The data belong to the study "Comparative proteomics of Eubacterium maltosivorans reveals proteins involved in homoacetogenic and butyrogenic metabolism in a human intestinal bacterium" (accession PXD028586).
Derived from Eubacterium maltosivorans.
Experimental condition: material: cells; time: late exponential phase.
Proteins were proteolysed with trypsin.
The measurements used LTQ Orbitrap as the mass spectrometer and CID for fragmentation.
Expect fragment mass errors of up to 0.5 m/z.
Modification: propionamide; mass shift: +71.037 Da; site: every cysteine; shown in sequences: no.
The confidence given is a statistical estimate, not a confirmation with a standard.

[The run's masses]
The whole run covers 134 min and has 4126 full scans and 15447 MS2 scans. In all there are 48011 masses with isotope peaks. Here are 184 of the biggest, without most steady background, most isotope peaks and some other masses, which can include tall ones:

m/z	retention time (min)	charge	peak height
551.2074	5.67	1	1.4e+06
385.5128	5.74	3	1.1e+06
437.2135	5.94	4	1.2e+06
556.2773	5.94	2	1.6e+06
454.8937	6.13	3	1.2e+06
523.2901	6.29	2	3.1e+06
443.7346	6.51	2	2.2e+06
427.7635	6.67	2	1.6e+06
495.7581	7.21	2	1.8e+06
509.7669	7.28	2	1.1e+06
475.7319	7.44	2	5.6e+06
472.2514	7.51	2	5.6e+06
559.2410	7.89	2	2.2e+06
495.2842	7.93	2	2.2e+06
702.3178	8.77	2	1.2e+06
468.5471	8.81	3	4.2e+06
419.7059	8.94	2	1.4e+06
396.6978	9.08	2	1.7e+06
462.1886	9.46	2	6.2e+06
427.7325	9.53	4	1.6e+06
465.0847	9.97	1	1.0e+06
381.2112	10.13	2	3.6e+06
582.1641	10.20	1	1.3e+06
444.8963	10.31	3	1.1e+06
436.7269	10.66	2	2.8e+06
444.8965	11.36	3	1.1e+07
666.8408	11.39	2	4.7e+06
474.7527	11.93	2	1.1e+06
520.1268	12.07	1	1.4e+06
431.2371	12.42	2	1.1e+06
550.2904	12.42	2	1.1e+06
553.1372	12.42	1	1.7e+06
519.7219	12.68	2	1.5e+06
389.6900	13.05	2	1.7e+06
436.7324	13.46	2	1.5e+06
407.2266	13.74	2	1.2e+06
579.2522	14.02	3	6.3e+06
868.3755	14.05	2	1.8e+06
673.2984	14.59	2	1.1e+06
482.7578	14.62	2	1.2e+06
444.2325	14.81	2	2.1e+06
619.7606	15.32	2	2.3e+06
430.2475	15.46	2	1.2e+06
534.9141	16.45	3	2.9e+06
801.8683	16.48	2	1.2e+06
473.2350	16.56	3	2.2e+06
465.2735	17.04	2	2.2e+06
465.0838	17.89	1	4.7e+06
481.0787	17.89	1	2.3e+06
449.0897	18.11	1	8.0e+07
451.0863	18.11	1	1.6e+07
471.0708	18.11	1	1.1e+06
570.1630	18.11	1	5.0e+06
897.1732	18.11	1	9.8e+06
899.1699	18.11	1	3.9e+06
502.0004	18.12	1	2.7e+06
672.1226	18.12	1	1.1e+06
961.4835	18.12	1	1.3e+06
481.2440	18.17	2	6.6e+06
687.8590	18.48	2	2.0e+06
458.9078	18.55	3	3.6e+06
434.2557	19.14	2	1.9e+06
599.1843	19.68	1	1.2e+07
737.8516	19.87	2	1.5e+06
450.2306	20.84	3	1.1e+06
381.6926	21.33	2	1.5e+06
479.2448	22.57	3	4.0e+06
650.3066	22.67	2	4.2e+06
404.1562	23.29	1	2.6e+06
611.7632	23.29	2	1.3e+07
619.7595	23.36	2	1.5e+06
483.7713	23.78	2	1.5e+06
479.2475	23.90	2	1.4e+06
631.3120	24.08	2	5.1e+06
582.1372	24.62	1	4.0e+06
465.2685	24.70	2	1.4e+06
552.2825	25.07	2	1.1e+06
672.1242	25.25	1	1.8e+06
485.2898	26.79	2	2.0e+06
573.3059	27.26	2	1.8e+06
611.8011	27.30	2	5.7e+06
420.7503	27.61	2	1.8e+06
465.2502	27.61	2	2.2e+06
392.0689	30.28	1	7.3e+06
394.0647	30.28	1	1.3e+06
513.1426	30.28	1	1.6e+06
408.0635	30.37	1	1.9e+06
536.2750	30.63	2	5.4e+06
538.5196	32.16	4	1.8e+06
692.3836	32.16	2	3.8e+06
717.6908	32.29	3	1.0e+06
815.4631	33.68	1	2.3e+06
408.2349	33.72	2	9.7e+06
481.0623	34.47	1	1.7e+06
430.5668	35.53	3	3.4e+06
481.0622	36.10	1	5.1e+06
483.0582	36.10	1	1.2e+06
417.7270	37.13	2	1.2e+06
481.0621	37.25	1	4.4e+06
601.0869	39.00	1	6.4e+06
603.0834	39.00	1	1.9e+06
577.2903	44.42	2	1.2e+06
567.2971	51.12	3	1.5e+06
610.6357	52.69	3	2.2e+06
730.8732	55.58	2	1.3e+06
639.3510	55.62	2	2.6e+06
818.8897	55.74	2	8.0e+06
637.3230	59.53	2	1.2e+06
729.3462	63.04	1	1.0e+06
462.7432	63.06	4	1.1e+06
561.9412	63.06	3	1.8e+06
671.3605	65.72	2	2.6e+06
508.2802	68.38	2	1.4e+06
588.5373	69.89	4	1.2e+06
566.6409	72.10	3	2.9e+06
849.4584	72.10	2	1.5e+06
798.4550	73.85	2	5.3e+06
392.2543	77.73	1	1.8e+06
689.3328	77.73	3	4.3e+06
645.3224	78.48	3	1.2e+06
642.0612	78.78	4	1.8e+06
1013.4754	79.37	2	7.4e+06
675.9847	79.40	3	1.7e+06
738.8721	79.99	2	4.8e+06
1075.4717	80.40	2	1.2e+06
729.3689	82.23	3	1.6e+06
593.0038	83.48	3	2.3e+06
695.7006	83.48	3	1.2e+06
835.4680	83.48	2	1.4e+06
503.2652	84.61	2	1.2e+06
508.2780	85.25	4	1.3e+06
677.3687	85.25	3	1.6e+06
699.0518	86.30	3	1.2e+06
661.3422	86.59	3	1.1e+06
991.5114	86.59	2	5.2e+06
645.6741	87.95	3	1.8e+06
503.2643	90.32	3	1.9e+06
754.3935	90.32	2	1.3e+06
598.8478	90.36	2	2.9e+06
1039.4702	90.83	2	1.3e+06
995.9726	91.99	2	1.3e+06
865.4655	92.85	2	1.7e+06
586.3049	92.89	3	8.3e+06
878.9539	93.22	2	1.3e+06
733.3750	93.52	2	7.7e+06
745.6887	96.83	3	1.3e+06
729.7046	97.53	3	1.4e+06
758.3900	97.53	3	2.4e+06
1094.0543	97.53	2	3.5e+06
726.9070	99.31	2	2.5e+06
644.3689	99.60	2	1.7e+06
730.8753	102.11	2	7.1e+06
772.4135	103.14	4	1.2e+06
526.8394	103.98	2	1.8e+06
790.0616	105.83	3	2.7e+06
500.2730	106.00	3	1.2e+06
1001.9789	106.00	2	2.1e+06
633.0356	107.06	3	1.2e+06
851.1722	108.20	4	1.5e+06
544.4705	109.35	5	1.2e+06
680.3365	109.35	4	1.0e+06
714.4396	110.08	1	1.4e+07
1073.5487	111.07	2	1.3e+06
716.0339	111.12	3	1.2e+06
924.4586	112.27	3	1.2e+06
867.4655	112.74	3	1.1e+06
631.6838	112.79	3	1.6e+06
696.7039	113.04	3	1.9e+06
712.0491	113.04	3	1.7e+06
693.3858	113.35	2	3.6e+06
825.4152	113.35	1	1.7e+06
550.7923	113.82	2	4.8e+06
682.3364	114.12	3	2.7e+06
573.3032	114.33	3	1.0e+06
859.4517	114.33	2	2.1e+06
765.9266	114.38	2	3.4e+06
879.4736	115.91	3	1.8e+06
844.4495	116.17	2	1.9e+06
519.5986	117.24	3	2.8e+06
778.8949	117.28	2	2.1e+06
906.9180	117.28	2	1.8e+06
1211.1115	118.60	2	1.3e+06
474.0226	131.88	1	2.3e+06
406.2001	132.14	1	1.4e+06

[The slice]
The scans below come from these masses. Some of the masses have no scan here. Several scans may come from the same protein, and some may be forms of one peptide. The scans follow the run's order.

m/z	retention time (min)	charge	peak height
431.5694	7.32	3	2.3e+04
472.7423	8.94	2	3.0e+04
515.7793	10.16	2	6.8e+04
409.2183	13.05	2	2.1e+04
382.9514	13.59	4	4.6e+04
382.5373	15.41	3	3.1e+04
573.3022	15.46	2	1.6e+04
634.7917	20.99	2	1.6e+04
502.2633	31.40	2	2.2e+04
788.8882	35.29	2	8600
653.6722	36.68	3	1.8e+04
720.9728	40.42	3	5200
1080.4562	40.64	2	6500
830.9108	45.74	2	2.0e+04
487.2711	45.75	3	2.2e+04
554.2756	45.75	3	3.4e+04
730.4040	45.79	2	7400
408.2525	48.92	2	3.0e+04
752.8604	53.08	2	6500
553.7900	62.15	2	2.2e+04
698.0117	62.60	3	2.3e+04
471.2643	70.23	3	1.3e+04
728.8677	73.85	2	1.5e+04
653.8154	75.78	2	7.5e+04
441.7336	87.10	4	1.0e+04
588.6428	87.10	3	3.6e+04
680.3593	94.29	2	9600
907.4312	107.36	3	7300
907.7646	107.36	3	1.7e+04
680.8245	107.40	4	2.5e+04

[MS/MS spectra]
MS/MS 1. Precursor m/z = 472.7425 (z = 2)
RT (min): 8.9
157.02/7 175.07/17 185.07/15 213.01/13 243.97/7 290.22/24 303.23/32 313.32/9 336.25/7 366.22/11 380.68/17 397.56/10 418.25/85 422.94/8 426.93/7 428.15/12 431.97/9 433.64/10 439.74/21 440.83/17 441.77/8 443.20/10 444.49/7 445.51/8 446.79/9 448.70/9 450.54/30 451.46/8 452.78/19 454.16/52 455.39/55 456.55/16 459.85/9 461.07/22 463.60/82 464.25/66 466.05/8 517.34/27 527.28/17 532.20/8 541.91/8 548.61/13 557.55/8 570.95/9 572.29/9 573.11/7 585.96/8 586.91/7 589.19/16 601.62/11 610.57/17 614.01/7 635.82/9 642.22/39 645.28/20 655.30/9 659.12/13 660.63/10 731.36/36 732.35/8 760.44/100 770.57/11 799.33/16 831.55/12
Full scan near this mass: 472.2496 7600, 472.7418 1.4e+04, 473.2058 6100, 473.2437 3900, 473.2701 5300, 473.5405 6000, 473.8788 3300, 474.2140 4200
Proposed peptides:
1. LADQVQDR, probability 99%
Protein: Histidine biosynthesis bifunctional protein HisIE (hisI, A0A4P9C985)
Peak identities:
  175.07 y1
  185.07 b2
  290.22 y2
  380.68 y6^2
  418.25 y3
  428.15 b4
  463.60 precursor-H2O^2
  517.34 y4
  527.28 b5
  645.28 y5
  655.30 b6
  760.44 y6
  770.57 b7
  831.55 y7

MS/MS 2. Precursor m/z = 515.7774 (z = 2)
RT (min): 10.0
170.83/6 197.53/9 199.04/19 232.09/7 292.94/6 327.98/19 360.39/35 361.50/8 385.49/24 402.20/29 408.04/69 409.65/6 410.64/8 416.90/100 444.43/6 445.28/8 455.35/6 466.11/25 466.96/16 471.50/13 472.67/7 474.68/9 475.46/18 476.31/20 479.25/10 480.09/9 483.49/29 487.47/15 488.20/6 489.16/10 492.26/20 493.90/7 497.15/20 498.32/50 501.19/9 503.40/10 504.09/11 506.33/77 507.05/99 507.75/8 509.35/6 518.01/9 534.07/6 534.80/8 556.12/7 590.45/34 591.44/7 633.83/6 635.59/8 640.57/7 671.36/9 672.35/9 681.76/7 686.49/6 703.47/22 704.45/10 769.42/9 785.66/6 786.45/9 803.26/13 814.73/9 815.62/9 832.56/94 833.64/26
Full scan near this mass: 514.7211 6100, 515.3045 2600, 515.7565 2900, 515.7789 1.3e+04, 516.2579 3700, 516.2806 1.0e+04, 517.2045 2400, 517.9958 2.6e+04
Proposed peptides:
1. VVEIDDKGR, probability 99%
Protein: Polyribonucleotide nucleotidyltransferase (pnp, A0A4P9C4Q7)
Peak identities:
  360.39 y3
  361.50 y3 M+1
  416.90 y7^2
  475.46 y4
  507.05 precursor-H2O^2
  590.45 y5
  591.44 y5 M+1
  671.36 b6
  686.49 y6-NH3
  703.47 y6
  704.45 y6 M+1
  832.56 y7
  833.64 y7 M+1

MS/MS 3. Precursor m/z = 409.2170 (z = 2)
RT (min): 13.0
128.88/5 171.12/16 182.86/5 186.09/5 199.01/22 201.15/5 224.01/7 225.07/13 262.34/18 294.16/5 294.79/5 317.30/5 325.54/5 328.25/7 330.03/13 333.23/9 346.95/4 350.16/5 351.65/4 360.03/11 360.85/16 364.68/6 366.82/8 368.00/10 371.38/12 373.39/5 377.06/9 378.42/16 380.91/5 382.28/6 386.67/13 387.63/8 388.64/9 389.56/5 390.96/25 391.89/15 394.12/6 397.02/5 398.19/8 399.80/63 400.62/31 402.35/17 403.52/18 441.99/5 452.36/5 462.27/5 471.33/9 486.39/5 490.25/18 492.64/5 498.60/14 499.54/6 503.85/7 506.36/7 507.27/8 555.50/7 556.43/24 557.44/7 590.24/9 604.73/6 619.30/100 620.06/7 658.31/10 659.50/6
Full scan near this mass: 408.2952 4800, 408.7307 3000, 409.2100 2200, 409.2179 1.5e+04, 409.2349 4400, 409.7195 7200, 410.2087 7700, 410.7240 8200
Against scan 2, this peptide measures about 213.12 Da lighter. Moved by the same mass: scan 2's y4 to 262.34 (y2 here), y5 to 377.06 (y3 here), y6 to 490.25 (y4 here), y7 to 619.30 (y5 here).
Proposed peptides:
1. VVEIDDK, probability 70%
Protein: Polyribonucleotide nucleotidyltransferase (pnp, A0A4P9C4Q7), if the peptide is right
Peak identities:
  171.12 a2
  199.01 b2
  262.34 y2
  328.25 b3
  360.03 y6^2 or y3-NH3
  377.06 y3
  399.80 precursor-H2O^2
  490.25 y4
  556.43 b5
  557.44 b5 M+1
  619.30 y5

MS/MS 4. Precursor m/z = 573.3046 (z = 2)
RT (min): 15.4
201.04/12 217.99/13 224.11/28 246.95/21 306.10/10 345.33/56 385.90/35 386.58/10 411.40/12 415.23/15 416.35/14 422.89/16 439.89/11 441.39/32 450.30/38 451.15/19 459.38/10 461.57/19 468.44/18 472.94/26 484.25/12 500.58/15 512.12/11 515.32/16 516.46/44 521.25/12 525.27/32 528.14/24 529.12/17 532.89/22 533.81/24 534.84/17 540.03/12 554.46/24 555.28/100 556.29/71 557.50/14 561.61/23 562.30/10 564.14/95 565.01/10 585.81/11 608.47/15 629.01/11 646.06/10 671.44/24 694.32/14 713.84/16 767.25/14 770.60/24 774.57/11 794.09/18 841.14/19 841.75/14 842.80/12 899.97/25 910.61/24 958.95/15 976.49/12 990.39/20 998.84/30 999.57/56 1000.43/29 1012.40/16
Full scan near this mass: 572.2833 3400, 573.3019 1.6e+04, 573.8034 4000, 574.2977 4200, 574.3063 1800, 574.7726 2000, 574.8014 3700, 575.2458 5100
Proposed peptides:
1. MDEVRPISAK, probability 99%
Protein: Polyribonucleotide nucleotidyltransferase (pnp, A0A4P9C4Q7)
Peak identities:
  385.90 y7^2
  450.30 y8^2
  515.32 y5
  564.14 precursor-H2O^2
  671.44 y6
  770.60 y7
  910.61 b8-H2O
  999.57 b9
  1000.43 b9 M+1

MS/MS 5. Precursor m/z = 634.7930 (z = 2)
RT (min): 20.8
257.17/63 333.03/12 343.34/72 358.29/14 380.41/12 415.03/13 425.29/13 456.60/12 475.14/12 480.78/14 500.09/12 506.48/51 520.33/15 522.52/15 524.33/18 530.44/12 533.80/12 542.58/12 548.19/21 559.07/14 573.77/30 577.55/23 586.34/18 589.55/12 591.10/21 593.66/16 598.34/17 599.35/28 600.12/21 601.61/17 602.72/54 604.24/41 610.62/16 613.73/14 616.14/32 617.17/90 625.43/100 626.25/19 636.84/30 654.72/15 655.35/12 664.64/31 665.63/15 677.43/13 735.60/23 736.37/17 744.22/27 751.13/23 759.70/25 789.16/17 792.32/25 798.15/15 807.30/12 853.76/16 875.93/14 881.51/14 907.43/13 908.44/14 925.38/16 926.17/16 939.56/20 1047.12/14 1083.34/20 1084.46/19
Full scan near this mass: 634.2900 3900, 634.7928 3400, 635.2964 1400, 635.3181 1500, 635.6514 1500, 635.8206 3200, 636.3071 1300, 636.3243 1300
Proposed peptides: unassigned

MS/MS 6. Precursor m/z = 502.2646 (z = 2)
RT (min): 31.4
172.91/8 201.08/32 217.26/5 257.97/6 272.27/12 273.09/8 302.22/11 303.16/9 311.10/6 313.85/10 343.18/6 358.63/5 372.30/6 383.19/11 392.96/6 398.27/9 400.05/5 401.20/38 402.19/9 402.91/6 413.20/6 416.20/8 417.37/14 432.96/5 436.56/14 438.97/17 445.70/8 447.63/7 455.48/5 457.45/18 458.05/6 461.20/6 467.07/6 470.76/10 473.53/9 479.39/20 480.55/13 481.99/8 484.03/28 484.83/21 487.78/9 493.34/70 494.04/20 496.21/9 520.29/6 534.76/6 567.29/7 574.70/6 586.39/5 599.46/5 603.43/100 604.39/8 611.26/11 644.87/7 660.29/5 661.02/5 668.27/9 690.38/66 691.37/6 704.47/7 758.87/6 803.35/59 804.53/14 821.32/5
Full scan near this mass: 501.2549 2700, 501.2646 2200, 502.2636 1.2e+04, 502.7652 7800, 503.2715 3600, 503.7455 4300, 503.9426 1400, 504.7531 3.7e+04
Proposed peptides:
1. AELSPYAPR, probability 99%
Protein: Polyribonucleotide nucleotidyltransferase (pnp, A0A4P9C4Q7)
Peak identities:
  201.08 b2
  272.27 y2
  302.22 y5^2
  343.18 y3
  383.19 b4-H2O
  401.20 b4
  402.19 b4 M+1
  493.34 precursor-H2O^2
  586.39 y5-NH3
  603.43 y5
  604.39 y5 M+1
  690.38 y6
  691.37 y6 M+1
  803.35 y7
  804.53 y7 M+1

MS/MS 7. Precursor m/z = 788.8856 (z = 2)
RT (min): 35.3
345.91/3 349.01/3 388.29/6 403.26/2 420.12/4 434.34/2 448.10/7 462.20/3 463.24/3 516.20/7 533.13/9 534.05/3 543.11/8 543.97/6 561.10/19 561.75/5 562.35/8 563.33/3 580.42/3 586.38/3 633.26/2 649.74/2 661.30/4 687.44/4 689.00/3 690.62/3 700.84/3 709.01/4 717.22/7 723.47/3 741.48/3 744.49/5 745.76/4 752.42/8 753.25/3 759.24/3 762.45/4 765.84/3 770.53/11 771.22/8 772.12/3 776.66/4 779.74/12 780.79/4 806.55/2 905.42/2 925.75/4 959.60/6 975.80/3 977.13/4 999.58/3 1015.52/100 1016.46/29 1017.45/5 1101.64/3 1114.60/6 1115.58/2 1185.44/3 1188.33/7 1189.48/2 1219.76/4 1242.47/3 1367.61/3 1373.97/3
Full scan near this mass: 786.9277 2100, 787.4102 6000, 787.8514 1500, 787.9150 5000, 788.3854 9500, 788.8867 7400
Proposed peptides:
1. IGYGAVPEQDASPSGK as its M+1 isotope, probability 90%
Protein: Copper-exporting P-type ATPase (CPZ25_004600, A0A2A5TA72)
Peak identities:
  388.29 y4
  434.34 a5
  462.20 b5
  533.13 a6
  561.10 b6
  661.30 y7
  771.22 y8-H2O
  772.12 y8-H2O M+1
  779.74 precursor-H2O^2
  1015.52 y10
  1016.46 y10 M+1
  1101.64 b11
  1114.60 y11
  1115.58 y11 M+1

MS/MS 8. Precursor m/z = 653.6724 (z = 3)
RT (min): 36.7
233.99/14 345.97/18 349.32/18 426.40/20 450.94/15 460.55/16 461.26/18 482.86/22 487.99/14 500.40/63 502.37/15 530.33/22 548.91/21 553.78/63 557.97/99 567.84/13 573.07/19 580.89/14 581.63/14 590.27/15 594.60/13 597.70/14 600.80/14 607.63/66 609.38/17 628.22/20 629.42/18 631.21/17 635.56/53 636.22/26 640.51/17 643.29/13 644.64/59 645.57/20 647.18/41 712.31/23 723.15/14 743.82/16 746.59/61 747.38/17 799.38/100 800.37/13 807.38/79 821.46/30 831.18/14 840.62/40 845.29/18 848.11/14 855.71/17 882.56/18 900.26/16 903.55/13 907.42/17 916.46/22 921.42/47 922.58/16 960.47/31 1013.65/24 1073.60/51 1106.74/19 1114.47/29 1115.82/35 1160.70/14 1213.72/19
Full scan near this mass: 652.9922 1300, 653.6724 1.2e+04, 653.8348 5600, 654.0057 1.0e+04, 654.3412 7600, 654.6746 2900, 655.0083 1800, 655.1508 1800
Proposed peptides:
1. LREEDGVTVDVVGEEKGK, probability 99%
Protein: Type 1 glutamine amidotransferase (CPZ25_011030, A0A4P9C8I1)
Peak identities:
  450.94 b8^2
  461.26 y4
  500.40 b9^2
  530.33 y10^2
  548.91 b10-H2O^2
  557.97 b10^2
  580.89 y11^2
  590.27 y5
  607.63 b11^2
  643.29 b5
  647.18 y6
  746.59 y7
  799.38 b7
  800.37 b7 M+1
  845.29 y8 or y16^2
  900.26 b8
  907.42 b17^2
  960.47 y9
  1114.47 b10
  1160.70 y11
  1213.72 b11

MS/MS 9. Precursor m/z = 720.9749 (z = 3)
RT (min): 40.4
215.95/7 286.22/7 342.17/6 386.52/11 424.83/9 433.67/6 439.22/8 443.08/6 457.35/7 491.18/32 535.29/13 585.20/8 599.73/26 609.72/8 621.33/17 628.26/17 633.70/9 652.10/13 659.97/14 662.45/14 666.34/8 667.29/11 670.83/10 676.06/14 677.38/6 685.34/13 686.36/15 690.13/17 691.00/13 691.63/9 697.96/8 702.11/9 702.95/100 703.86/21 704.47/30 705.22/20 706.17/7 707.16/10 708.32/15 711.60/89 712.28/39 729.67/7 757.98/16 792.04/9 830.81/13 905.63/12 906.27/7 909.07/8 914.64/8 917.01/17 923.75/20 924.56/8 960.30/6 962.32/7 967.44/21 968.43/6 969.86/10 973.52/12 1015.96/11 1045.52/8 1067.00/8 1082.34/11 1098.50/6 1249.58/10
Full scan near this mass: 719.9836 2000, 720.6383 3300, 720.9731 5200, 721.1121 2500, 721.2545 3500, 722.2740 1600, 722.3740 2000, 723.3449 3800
Proposed peptides:
1. NDGGGSGYNDNFGGGYNQAPAK as its M+1 isotope, probability 85%
Protein: Single-stranded DNA-binding protein (CPZ25_013170, A0A4P9CBM4)
Peak identities:
  424.83 y8^2
  599.73 b12^2
  628.26 y6 or b13^2
  685.34 b15^2
  708.32 b8
  757.98 b16-H2O^2
  905.63 y9
  909.07 y18^2
  923.75 b19^2
  962.32 y10

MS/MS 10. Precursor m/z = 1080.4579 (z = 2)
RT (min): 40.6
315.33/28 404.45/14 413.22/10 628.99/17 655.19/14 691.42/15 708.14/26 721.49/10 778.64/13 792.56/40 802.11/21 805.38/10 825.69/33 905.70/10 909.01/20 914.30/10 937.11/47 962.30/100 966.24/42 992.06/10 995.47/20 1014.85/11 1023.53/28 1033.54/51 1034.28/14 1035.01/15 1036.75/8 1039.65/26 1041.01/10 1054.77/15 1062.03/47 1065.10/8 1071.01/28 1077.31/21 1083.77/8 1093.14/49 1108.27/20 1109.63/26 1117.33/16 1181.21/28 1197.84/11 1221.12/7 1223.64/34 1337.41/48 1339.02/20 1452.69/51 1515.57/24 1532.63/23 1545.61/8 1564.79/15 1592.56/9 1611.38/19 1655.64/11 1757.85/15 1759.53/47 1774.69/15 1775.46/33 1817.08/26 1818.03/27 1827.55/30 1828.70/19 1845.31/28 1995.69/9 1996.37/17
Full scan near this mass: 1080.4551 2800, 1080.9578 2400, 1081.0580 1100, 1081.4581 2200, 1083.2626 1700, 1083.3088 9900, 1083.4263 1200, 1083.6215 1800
Proposed peptides:
1. NDGGGSGYNDNFGGGYNQAPAK, probability 99%
Protein: Single-stranded DNA-binding protein (CPZ25_013170, A0A4P9CBM4)
Peak identities:
  315.33 y3
  708.14 b8
  805.38 b9-NH3
  909.01 y18^2
  937.11 b10
  962.30 y10
  966.24 y20^2
  1023.53 y21^2
  1034.28 b11-NH3
  1109.63 y11
  1223.64 y12
  1452.69 y14
  1515.57 b16-NH3
  1532.63 b16
  1655.64 y16-NH3
  1759.53 y17
  1774.69 b18
  1827.55 b19-H2O
  1995.69 b21-H2O

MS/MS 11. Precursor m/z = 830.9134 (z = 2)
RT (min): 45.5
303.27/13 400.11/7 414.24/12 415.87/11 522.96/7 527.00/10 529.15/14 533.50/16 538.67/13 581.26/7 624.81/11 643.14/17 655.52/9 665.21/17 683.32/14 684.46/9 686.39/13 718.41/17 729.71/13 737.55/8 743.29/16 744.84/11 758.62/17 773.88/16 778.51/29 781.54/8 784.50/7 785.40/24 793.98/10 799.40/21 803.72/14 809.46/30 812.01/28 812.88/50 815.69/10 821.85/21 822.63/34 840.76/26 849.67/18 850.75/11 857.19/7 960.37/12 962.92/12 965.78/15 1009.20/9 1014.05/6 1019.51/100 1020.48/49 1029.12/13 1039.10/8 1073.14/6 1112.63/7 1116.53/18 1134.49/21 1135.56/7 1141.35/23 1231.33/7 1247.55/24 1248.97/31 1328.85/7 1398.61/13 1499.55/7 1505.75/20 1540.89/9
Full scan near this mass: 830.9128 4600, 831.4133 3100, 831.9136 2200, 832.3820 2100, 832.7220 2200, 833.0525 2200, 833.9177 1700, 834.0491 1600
Proposed peptides:
1. DAQVLDGLSNDTEKR, probability 99%
Protein: Polyribonucleotide nucleotidyltransferase (pnp, A0A4P9C4Q7)
Peak identities:
  303.27 y2
  414.24 b4
  533.50 y4
  784.50 a8
  821.85 precursor-H2O^2
  1019.51 y9
  1020.48 y9 M+1
  1116.53 y10-H2O
  1134.49 y10
  1135.56 y10 M+1
  1247.55 y11
  1328.85 y12-H2O

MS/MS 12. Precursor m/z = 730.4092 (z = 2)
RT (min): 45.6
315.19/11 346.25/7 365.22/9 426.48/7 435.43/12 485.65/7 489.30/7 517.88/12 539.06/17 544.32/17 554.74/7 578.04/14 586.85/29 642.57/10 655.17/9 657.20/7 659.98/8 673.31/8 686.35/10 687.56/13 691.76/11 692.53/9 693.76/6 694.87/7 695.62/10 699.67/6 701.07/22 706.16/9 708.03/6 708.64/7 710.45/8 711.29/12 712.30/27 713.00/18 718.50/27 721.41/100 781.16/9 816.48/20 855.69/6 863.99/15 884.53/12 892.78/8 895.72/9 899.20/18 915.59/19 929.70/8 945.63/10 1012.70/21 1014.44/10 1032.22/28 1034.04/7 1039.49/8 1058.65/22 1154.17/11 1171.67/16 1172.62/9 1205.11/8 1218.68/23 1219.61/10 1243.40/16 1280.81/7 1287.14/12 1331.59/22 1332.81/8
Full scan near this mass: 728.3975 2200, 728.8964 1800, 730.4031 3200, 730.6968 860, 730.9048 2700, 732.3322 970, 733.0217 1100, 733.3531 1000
Proposed peptides:
1. KIGEESAETIIAAK, probability 98%
Protein: Histidine biosynthesis bifunctional protein HisIE (hisI, A0A4P9C985)
Peak identities:
  721.41 precursor-H2O^2
  816.48 y8
  945.63 b9
  1058.65 b10
  1171.67 b11
  1172.62 b11 M+1
  1218.68 y12
  1219.61 y12 M+1
  1331.59 y13

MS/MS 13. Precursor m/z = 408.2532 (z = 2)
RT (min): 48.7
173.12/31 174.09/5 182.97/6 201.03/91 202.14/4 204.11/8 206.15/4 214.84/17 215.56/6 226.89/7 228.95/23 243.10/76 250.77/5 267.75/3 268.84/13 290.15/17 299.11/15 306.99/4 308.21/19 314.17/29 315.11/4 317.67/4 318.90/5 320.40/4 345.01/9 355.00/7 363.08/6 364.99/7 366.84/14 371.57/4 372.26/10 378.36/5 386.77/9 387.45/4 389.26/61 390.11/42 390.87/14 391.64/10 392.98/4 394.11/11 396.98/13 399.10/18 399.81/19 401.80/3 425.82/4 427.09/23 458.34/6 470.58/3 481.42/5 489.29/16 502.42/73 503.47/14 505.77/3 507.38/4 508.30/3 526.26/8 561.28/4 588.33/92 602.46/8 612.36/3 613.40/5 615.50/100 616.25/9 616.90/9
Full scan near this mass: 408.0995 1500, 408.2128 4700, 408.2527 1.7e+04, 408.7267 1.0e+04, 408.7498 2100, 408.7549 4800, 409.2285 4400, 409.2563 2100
Proposed peptides:
1. SLILVDR, probability 99%
Protein: Polyribonucleotide nucleotidyltransferase (pnp, A0A4P9C4Q7)
Peak identities:
  173.12 a2
  201.03 b2
  290.15 y2
  308.21 y5^2
  314.17 b3
  372.26 y3-NH3
  389.26 y3
  502.42 y4
  503.47 y4 M+1
  526.26 b5
  615.50 y5

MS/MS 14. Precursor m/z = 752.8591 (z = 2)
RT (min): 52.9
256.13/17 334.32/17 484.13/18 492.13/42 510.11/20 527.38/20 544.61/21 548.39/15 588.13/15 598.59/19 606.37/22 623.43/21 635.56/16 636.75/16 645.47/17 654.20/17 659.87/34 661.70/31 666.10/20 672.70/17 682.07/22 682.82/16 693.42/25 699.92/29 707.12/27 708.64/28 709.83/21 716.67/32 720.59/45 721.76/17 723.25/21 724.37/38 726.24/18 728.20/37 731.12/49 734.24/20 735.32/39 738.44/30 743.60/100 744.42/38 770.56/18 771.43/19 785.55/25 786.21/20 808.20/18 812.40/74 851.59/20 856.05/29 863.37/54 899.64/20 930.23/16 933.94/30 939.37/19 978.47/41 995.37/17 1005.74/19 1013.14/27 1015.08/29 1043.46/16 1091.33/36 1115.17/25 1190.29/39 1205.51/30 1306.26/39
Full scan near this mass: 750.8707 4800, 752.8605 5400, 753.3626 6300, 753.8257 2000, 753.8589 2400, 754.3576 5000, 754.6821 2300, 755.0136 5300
Compared with scan 11, the neutral mass is about 156.11 Da lighter. Shifted by that mass: scan 11's y9 to 863.37 (y8 here), y10 to 978.47 (y9 here), y11 to 1091.33 (y10 here).
Proposed peptides:
1. DAQVLDGLSNDTEK, probability 99%
Protein: Polyribonucleotide nucleotidyltransferase (pnp, A0A4P9C4Q7)
Peak identities:
  492.13 y4
  510.11 b5-NH3
  527.38 b5
  588.13 y5-H2O
  606.37 y5
  659.87 y12^2
  693.42 y6
  743.60 precursor-H2O^2
  812.40 b8
  863.37 y8
  978.47 y9
  995.37 b10-H2O
  1091.33 y10
  1190.29 y11

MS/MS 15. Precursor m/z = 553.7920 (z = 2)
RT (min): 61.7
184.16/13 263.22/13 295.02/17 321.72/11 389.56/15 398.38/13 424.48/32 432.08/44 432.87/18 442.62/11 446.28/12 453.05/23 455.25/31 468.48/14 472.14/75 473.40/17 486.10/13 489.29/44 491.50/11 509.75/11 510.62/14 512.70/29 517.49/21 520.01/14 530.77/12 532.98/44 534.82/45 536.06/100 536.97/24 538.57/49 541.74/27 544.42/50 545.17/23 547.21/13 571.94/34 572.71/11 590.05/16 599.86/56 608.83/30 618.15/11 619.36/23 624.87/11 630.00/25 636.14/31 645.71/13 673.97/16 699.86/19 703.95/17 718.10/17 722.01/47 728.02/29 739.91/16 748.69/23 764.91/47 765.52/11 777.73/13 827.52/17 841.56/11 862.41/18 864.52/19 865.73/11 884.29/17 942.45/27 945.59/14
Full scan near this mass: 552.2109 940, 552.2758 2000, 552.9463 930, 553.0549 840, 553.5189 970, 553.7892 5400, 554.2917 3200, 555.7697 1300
Proposed peptides: no peptide assigned

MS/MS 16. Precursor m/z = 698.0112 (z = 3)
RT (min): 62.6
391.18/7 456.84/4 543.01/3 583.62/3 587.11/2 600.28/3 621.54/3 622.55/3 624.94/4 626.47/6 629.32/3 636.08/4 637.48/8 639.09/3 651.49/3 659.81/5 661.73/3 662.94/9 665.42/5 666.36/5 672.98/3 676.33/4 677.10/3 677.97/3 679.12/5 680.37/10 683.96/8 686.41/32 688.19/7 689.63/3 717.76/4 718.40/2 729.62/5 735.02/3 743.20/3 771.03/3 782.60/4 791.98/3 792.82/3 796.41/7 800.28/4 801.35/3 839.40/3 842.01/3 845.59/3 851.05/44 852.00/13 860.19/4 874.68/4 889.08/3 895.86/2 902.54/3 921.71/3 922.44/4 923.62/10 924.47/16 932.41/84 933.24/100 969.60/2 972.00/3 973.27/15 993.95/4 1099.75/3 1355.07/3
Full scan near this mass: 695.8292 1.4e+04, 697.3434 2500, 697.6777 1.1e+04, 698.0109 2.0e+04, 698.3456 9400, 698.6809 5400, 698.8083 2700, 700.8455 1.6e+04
Proposed peptides:
1. NLYTNEEKATGNMDIIHK as its M+1 isotope, probability 85%
Protein: Histidine biosynthesis bifunctional protein HisIE (hisI, A0A4P9C985)
Peak identities:
  391.18 b3
  851.05 y15^2
  923.62 y16-H2O^2
  932.41 y16^2
  973.27 b17^2

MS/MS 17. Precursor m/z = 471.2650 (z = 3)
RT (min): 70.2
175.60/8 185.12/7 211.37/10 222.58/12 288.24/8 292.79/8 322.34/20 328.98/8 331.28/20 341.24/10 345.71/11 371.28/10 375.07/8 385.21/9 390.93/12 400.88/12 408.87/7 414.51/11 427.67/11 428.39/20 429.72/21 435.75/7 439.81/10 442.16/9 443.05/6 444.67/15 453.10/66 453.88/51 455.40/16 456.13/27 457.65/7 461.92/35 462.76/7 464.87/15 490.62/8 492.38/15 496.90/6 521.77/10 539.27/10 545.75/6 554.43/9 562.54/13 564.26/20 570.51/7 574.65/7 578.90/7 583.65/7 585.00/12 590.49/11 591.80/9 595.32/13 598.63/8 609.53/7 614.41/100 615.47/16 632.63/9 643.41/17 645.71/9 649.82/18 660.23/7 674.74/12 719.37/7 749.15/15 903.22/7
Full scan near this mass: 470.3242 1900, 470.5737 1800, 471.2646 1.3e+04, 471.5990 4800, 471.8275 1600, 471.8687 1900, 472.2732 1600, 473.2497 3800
Proposed peptides:
1. IADELKVPEELR, probability 99%
Protein: Methionine--tRNA ligase (metG, A0A4P9CBV5)
Peak identities:
  185.12 b2
  288.24 y2
  322.34 y5^2
  385.21 b7^2
  435.75 y7^2
  492.38 y8^2
  614.41 y10^2
  643.41 y5
  649.82 y11^2

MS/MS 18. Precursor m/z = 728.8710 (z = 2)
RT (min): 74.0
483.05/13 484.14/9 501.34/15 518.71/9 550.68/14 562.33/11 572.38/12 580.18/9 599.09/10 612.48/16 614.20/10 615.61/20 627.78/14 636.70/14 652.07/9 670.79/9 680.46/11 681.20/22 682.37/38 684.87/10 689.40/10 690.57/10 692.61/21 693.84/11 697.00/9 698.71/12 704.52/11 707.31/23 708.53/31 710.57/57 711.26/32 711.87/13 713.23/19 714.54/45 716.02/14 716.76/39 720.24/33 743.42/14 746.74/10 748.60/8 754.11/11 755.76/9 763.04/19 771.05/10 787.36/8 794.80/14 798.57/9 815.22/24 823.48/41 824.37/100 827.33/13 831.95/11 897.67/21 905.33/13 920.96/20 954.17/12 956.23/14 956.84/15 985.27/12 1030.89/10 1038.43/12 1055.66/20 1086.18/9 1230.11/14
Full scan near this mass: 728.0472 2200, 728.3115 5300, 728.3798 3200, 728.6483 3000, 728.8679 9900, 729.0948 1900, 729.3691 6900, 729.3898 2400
Proposed peptides:
1. GNTEVEIPIDDVR, probability 90%
Protein: Copper-exporting P-type ATPase (CPZ25_004600, A0A2A5TA72)
Peak identities:
  501.34 b5
  714.54 y6
  720.24 precursor-H2O^2
  743.42 b7
  823.48 b8-NH3
  1055.66 y9

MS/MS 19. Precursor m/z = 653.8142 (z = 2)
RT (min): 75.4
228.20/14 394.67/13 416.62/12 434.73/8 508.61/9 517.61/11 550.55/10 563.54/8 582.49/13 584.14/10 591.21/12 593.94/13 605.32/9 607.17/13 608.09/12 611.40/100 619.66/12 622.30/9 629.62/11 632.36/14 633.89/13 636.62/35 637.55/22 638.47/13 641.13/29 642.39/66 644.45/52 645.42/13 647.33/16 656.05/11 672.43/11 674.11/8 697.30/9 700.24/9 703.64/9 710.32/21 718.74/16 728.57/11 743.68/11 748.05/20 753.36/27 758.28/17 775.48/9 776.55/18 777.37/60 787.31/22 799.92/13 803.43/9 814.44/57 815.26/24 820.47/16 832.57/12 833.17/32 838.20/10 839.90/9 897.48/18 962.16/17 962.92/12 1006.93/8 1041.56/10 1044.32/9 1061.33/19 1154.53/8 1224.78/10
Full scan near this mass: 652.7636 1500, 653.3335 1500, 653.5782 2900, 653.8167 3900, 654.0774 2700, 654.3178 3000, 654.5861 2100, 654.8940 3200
Proposed peptides: no reliable match

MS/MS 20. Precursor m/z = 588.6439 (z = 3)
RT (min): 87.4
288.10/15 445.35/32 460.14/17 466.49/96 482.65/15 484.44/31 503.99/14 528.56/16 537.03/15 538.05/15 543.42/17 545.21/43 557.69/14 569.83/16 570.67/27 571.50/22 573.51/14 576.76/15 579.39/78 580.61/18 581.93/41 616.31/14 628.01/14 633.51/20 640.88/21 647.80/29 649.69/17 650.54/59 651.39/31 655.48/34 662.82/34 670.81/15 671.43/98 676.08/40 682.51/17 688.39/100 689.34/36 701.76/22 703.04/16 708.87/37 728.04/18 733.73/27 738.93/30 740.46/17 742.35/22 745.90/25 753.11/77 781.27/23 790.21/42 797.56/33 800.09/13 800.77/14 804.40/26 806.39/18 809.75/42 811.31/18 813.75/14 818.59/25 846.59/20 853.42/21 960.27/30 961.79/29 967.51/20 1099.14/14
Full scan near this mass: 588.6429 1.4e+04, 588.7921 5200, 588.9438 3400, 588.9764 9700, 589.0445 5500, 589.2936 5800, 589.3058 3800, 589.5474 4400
Proposed peptides:
1. RPPDLPQYMKDYIK, probability 99%
Protein: Type 1 glutamine amidotransferase (CPZ25_011030, A0A4P9C8I1)
Peak identities:
  466.49 b4
  484.44 b8^2
  545.21 y8^2
  579.39 b5
  671.43 b11^2
  753.11 b12^2
  797.56 y6
  804.40 b7 or y13^2
  809.75 b13^2
  967.51 b8

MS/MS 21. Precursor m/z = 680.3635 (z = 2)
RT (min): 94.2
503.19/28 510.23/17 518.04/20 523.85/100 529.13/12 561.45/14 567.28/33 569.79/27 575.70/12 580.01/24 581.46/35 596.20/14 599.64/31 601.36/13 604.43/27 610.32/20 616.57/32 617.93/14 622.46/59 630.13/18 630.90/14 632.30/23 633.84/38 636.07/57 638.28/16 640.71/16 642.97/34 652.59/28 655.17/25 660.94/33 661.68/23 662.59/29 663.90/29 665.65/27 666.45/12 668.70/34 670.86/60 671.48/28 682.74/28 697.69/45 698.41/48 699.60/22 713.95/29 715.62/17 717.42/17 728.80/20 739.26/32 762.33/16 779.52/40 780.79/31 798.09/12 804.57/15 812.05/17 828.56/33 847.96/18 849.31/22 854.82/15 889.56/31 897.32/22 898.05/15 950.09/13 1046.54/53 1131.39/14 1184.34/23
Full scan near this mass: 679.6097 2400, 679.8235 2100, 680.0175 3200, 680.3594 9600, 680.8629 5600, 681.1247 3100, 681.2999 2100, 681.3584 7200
Proposed peptides: unassigned

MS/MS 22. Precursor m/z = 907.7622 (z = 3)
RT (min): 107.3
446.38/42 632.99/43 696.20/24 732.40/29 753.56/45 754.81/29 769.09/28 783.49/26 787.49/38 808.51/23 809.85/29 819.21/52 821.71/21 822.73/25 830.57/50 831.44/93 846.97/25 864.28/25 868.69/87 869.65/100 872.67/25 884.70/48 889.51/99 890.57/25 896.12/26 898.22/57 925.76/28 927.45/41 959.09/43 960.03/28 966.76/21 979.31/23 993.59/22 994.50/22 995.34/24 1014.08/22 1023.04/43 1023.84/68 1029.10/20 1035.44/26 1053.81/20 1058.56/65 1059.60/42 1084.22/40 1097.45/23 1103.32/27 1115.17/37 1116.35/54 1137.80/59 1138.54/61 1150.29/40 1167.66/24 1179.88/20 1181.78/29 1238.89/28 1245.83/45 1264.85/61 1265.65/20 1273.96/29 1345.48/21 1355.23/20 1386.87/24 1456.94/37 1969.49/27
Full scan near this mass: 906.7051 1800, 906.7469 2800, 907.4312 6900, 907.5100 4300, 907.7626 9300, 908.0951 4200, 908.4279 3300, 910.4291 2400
Proposed peptides:
1. DDMENAGAIWHDTPSIVDGHIISAR as its M+1 isotope, probability 55%
2. DDMEN[+0.9840]AGAIWHDTPSIVDGHIISAR, probability 30%
The 1 Da shift has two readings: isotope or deamidation.
Protein: Type 1 glutamine amidotransferase (CPZ25_011030, A0A4P9C8I1)
Peak identities for the leading candidate:
  446.38 y4
  632.99 y12^2
  753.56 y7
  787.49 y22^3
  809.85 y15^2
  868.69 y8
  959.09 y17^2
  1023.04 y19^2
  1058.56 y20^2
  1103.32 b10
  1167.66 y11
  1245.83 y23^2
  1264.85 y12
  1265.65 y12 M+1
  1273.96 b24^2

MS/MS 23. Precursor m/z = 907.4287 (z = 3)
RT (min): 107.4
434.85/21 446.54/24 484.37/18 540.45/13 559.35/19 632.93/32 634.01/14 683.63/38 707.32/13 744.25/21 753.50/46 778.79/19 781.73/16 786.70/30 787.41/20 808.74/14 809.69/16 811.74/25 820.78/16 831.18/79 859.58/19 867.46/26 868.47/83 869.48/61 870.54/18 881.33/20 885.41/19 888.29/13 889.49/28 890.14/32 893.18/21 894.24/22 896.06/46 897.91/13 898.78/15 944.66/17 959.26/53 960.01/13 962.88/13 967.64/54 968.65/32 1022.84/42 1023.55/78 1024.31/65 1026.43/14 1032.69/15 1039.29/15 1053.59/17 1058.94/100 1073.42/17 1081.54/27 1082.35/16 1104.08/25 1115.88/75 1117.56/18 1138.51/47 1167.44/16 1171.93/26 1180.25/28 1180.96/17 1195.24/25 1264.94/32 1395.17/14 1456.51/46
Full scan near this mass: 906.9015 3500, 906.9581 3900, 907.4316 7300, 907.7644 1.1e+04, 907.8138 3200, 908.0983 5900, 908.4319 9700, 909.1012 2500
Proposed peptides:
1. DDMENAGAIWHDTPSIVDGHIISAR, probability 99%
Protein: Type 1 glutamine amidotransferase (CPZ25_011030, A0A4P9C8I1)
Peak identities:
  434.85 y8^2
  446.54 y4
  484.37 y9^2
  559.35 y5
  632.93 y12^2
  683.63 y13^2
  744.25 y21^3
  753.50 y7
  787.41 y22^3 or b8-NH3
  809.69 y15^2
  820.78 b15^2
  831.18 y23^3
  868.47 y8
  959.26 y17^2
  967.64 y9
  968.65 y9 M+1
  1022.84 y19^2
  1058.94 y20^2
  1081.54 b20^2
  1115.88 y21^2
  1138.51 b21^2
  1180.25 y22^2
  1264.94 y12 or b24-H2O^2
  1456.51 b13

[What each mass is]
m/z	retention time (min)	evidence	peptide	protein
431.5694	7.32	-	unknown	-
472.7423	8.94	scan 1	LADQVQDR	hisI
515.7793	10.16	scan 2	VVEIDDKGR	pnp
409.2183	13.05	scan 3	VVEIDDK (uncertain)	pnp, if the peptide is right
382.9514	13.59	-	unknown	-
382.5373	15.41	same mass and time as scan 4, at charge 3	MDEVRPISAK	pnp
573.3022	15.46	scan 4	MDEVRPISAK	pnp
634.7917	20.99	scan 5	unknown	-
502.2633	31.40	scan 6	AELSPYAPR	pnp
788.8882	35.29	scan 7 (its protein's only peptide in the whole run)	IGYGAVPEQDASPSGK as its M+1 isotope	Copper-exporting P-type ATPase (A0A2A5TA72) (rests on one peptide)
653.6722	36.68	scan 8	LREEDGVTVDVVGEEKGK	Type 1 glutamine amidotransferase (A0A4P9C8I1)
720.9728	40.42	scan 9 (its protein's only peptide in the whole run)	NDGGGSGYNDNFGGGYNQAPAK as its M+1 isotope	Single-stranded DNA-binding protein (A0A4P9CBM4) (rests on one peptide)
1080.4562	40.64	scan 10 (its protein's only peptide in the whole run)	NDGGGSGYNDNFGGGYNQAPAK	Single-stranded DNA-binding protein (A0A4P9CBM4) (rests on one peptide)
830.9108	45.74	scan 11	DAQVLDGLSNDTEKR	pnp
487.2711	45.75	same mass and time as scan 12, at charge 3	KIGEESAETIIAAK	hisI
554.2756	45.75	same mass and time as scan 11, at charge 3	DAQVLDGLSNDTEKR	pnp
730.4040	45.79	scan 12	KIGEESAETIIAAK	hisI
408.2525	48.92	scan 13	SLILVDR	pnp
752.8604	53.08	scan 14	DAQVLDGLSNDTEK	pnp
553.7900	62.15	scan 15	unknown	-
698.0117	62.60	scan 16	NLYTNEEKATGNMDIIHK as its M+1 isotope	hisI
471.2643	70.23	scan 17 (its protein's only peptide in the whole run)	IADELKVPEELR	metG (rests on one peptide)
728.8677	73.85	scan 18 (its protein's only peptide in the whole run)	GNTEVEIPIDDVR	Copper-exporting P-type ATPase (A0A2A5TA72) (rests on one peptide)
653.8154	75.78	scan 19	unknown	-
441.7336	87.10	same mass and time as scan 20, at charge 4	RPPDLPQYMKDYIK	Type 1 glutamine amidotransferase (A0A4P9C8I1)
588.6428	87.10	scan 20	RPPDLPQYMKDYIK	Type 1 glutamine amidotransferase (A0A4P9C8I1)
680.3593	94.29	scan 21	unknown	-
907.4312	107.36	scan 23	DDMENAGAIWHDTPSIVDGHIISAR	Type 1 glutamine amidotransferase (A0A4P9C8I1)
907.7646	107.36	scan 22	DDMENAGAIWHDTPSIVDGHIISAR as its M+1 isotope (uncertain)	Type 1 glutamine amidotransferase (A0A4P9C8I1)
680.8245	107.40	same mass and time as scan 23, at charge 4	DDMENAGAIWHDTPSIVDGHIISAR	Type 1 glutamine amidotransferase (A0A4P9C8I1)

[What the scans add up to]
- Scans 1, 12 and 16: 3 peptides of Histidine biosynthesis bifunctional protein HisIE (hisI, A0A4P9C985). These scans cover residues 104-129 and 153-166 of its 207 residues.
- Scans 2, 4, 6, 11, 13 and 14: 6 peptides of Polyribonucleotide nucleotidyltransferase (pnp, A0A4P9C4Q7). These scans cover residues 303-309, 317-326, 357-371, 542-550 and 672-680 of its 692 residues. Scan 3 may belong here too.
- Scans 7 and 18: 2 peptides of Copper-exporting P-type ATPase (CPZ25_004600, A0A2A5TA72). These scans cover residues 62-77 and 255-267 of its 864 residues.
- Scans 8, 20, 22 and 23: 3 peptides of Type 1 glutamine amidotransferase (CPZ25_011030, A0A4P9C8I1). These scans cover residues 25-42 and 129-167 of its 171 residues.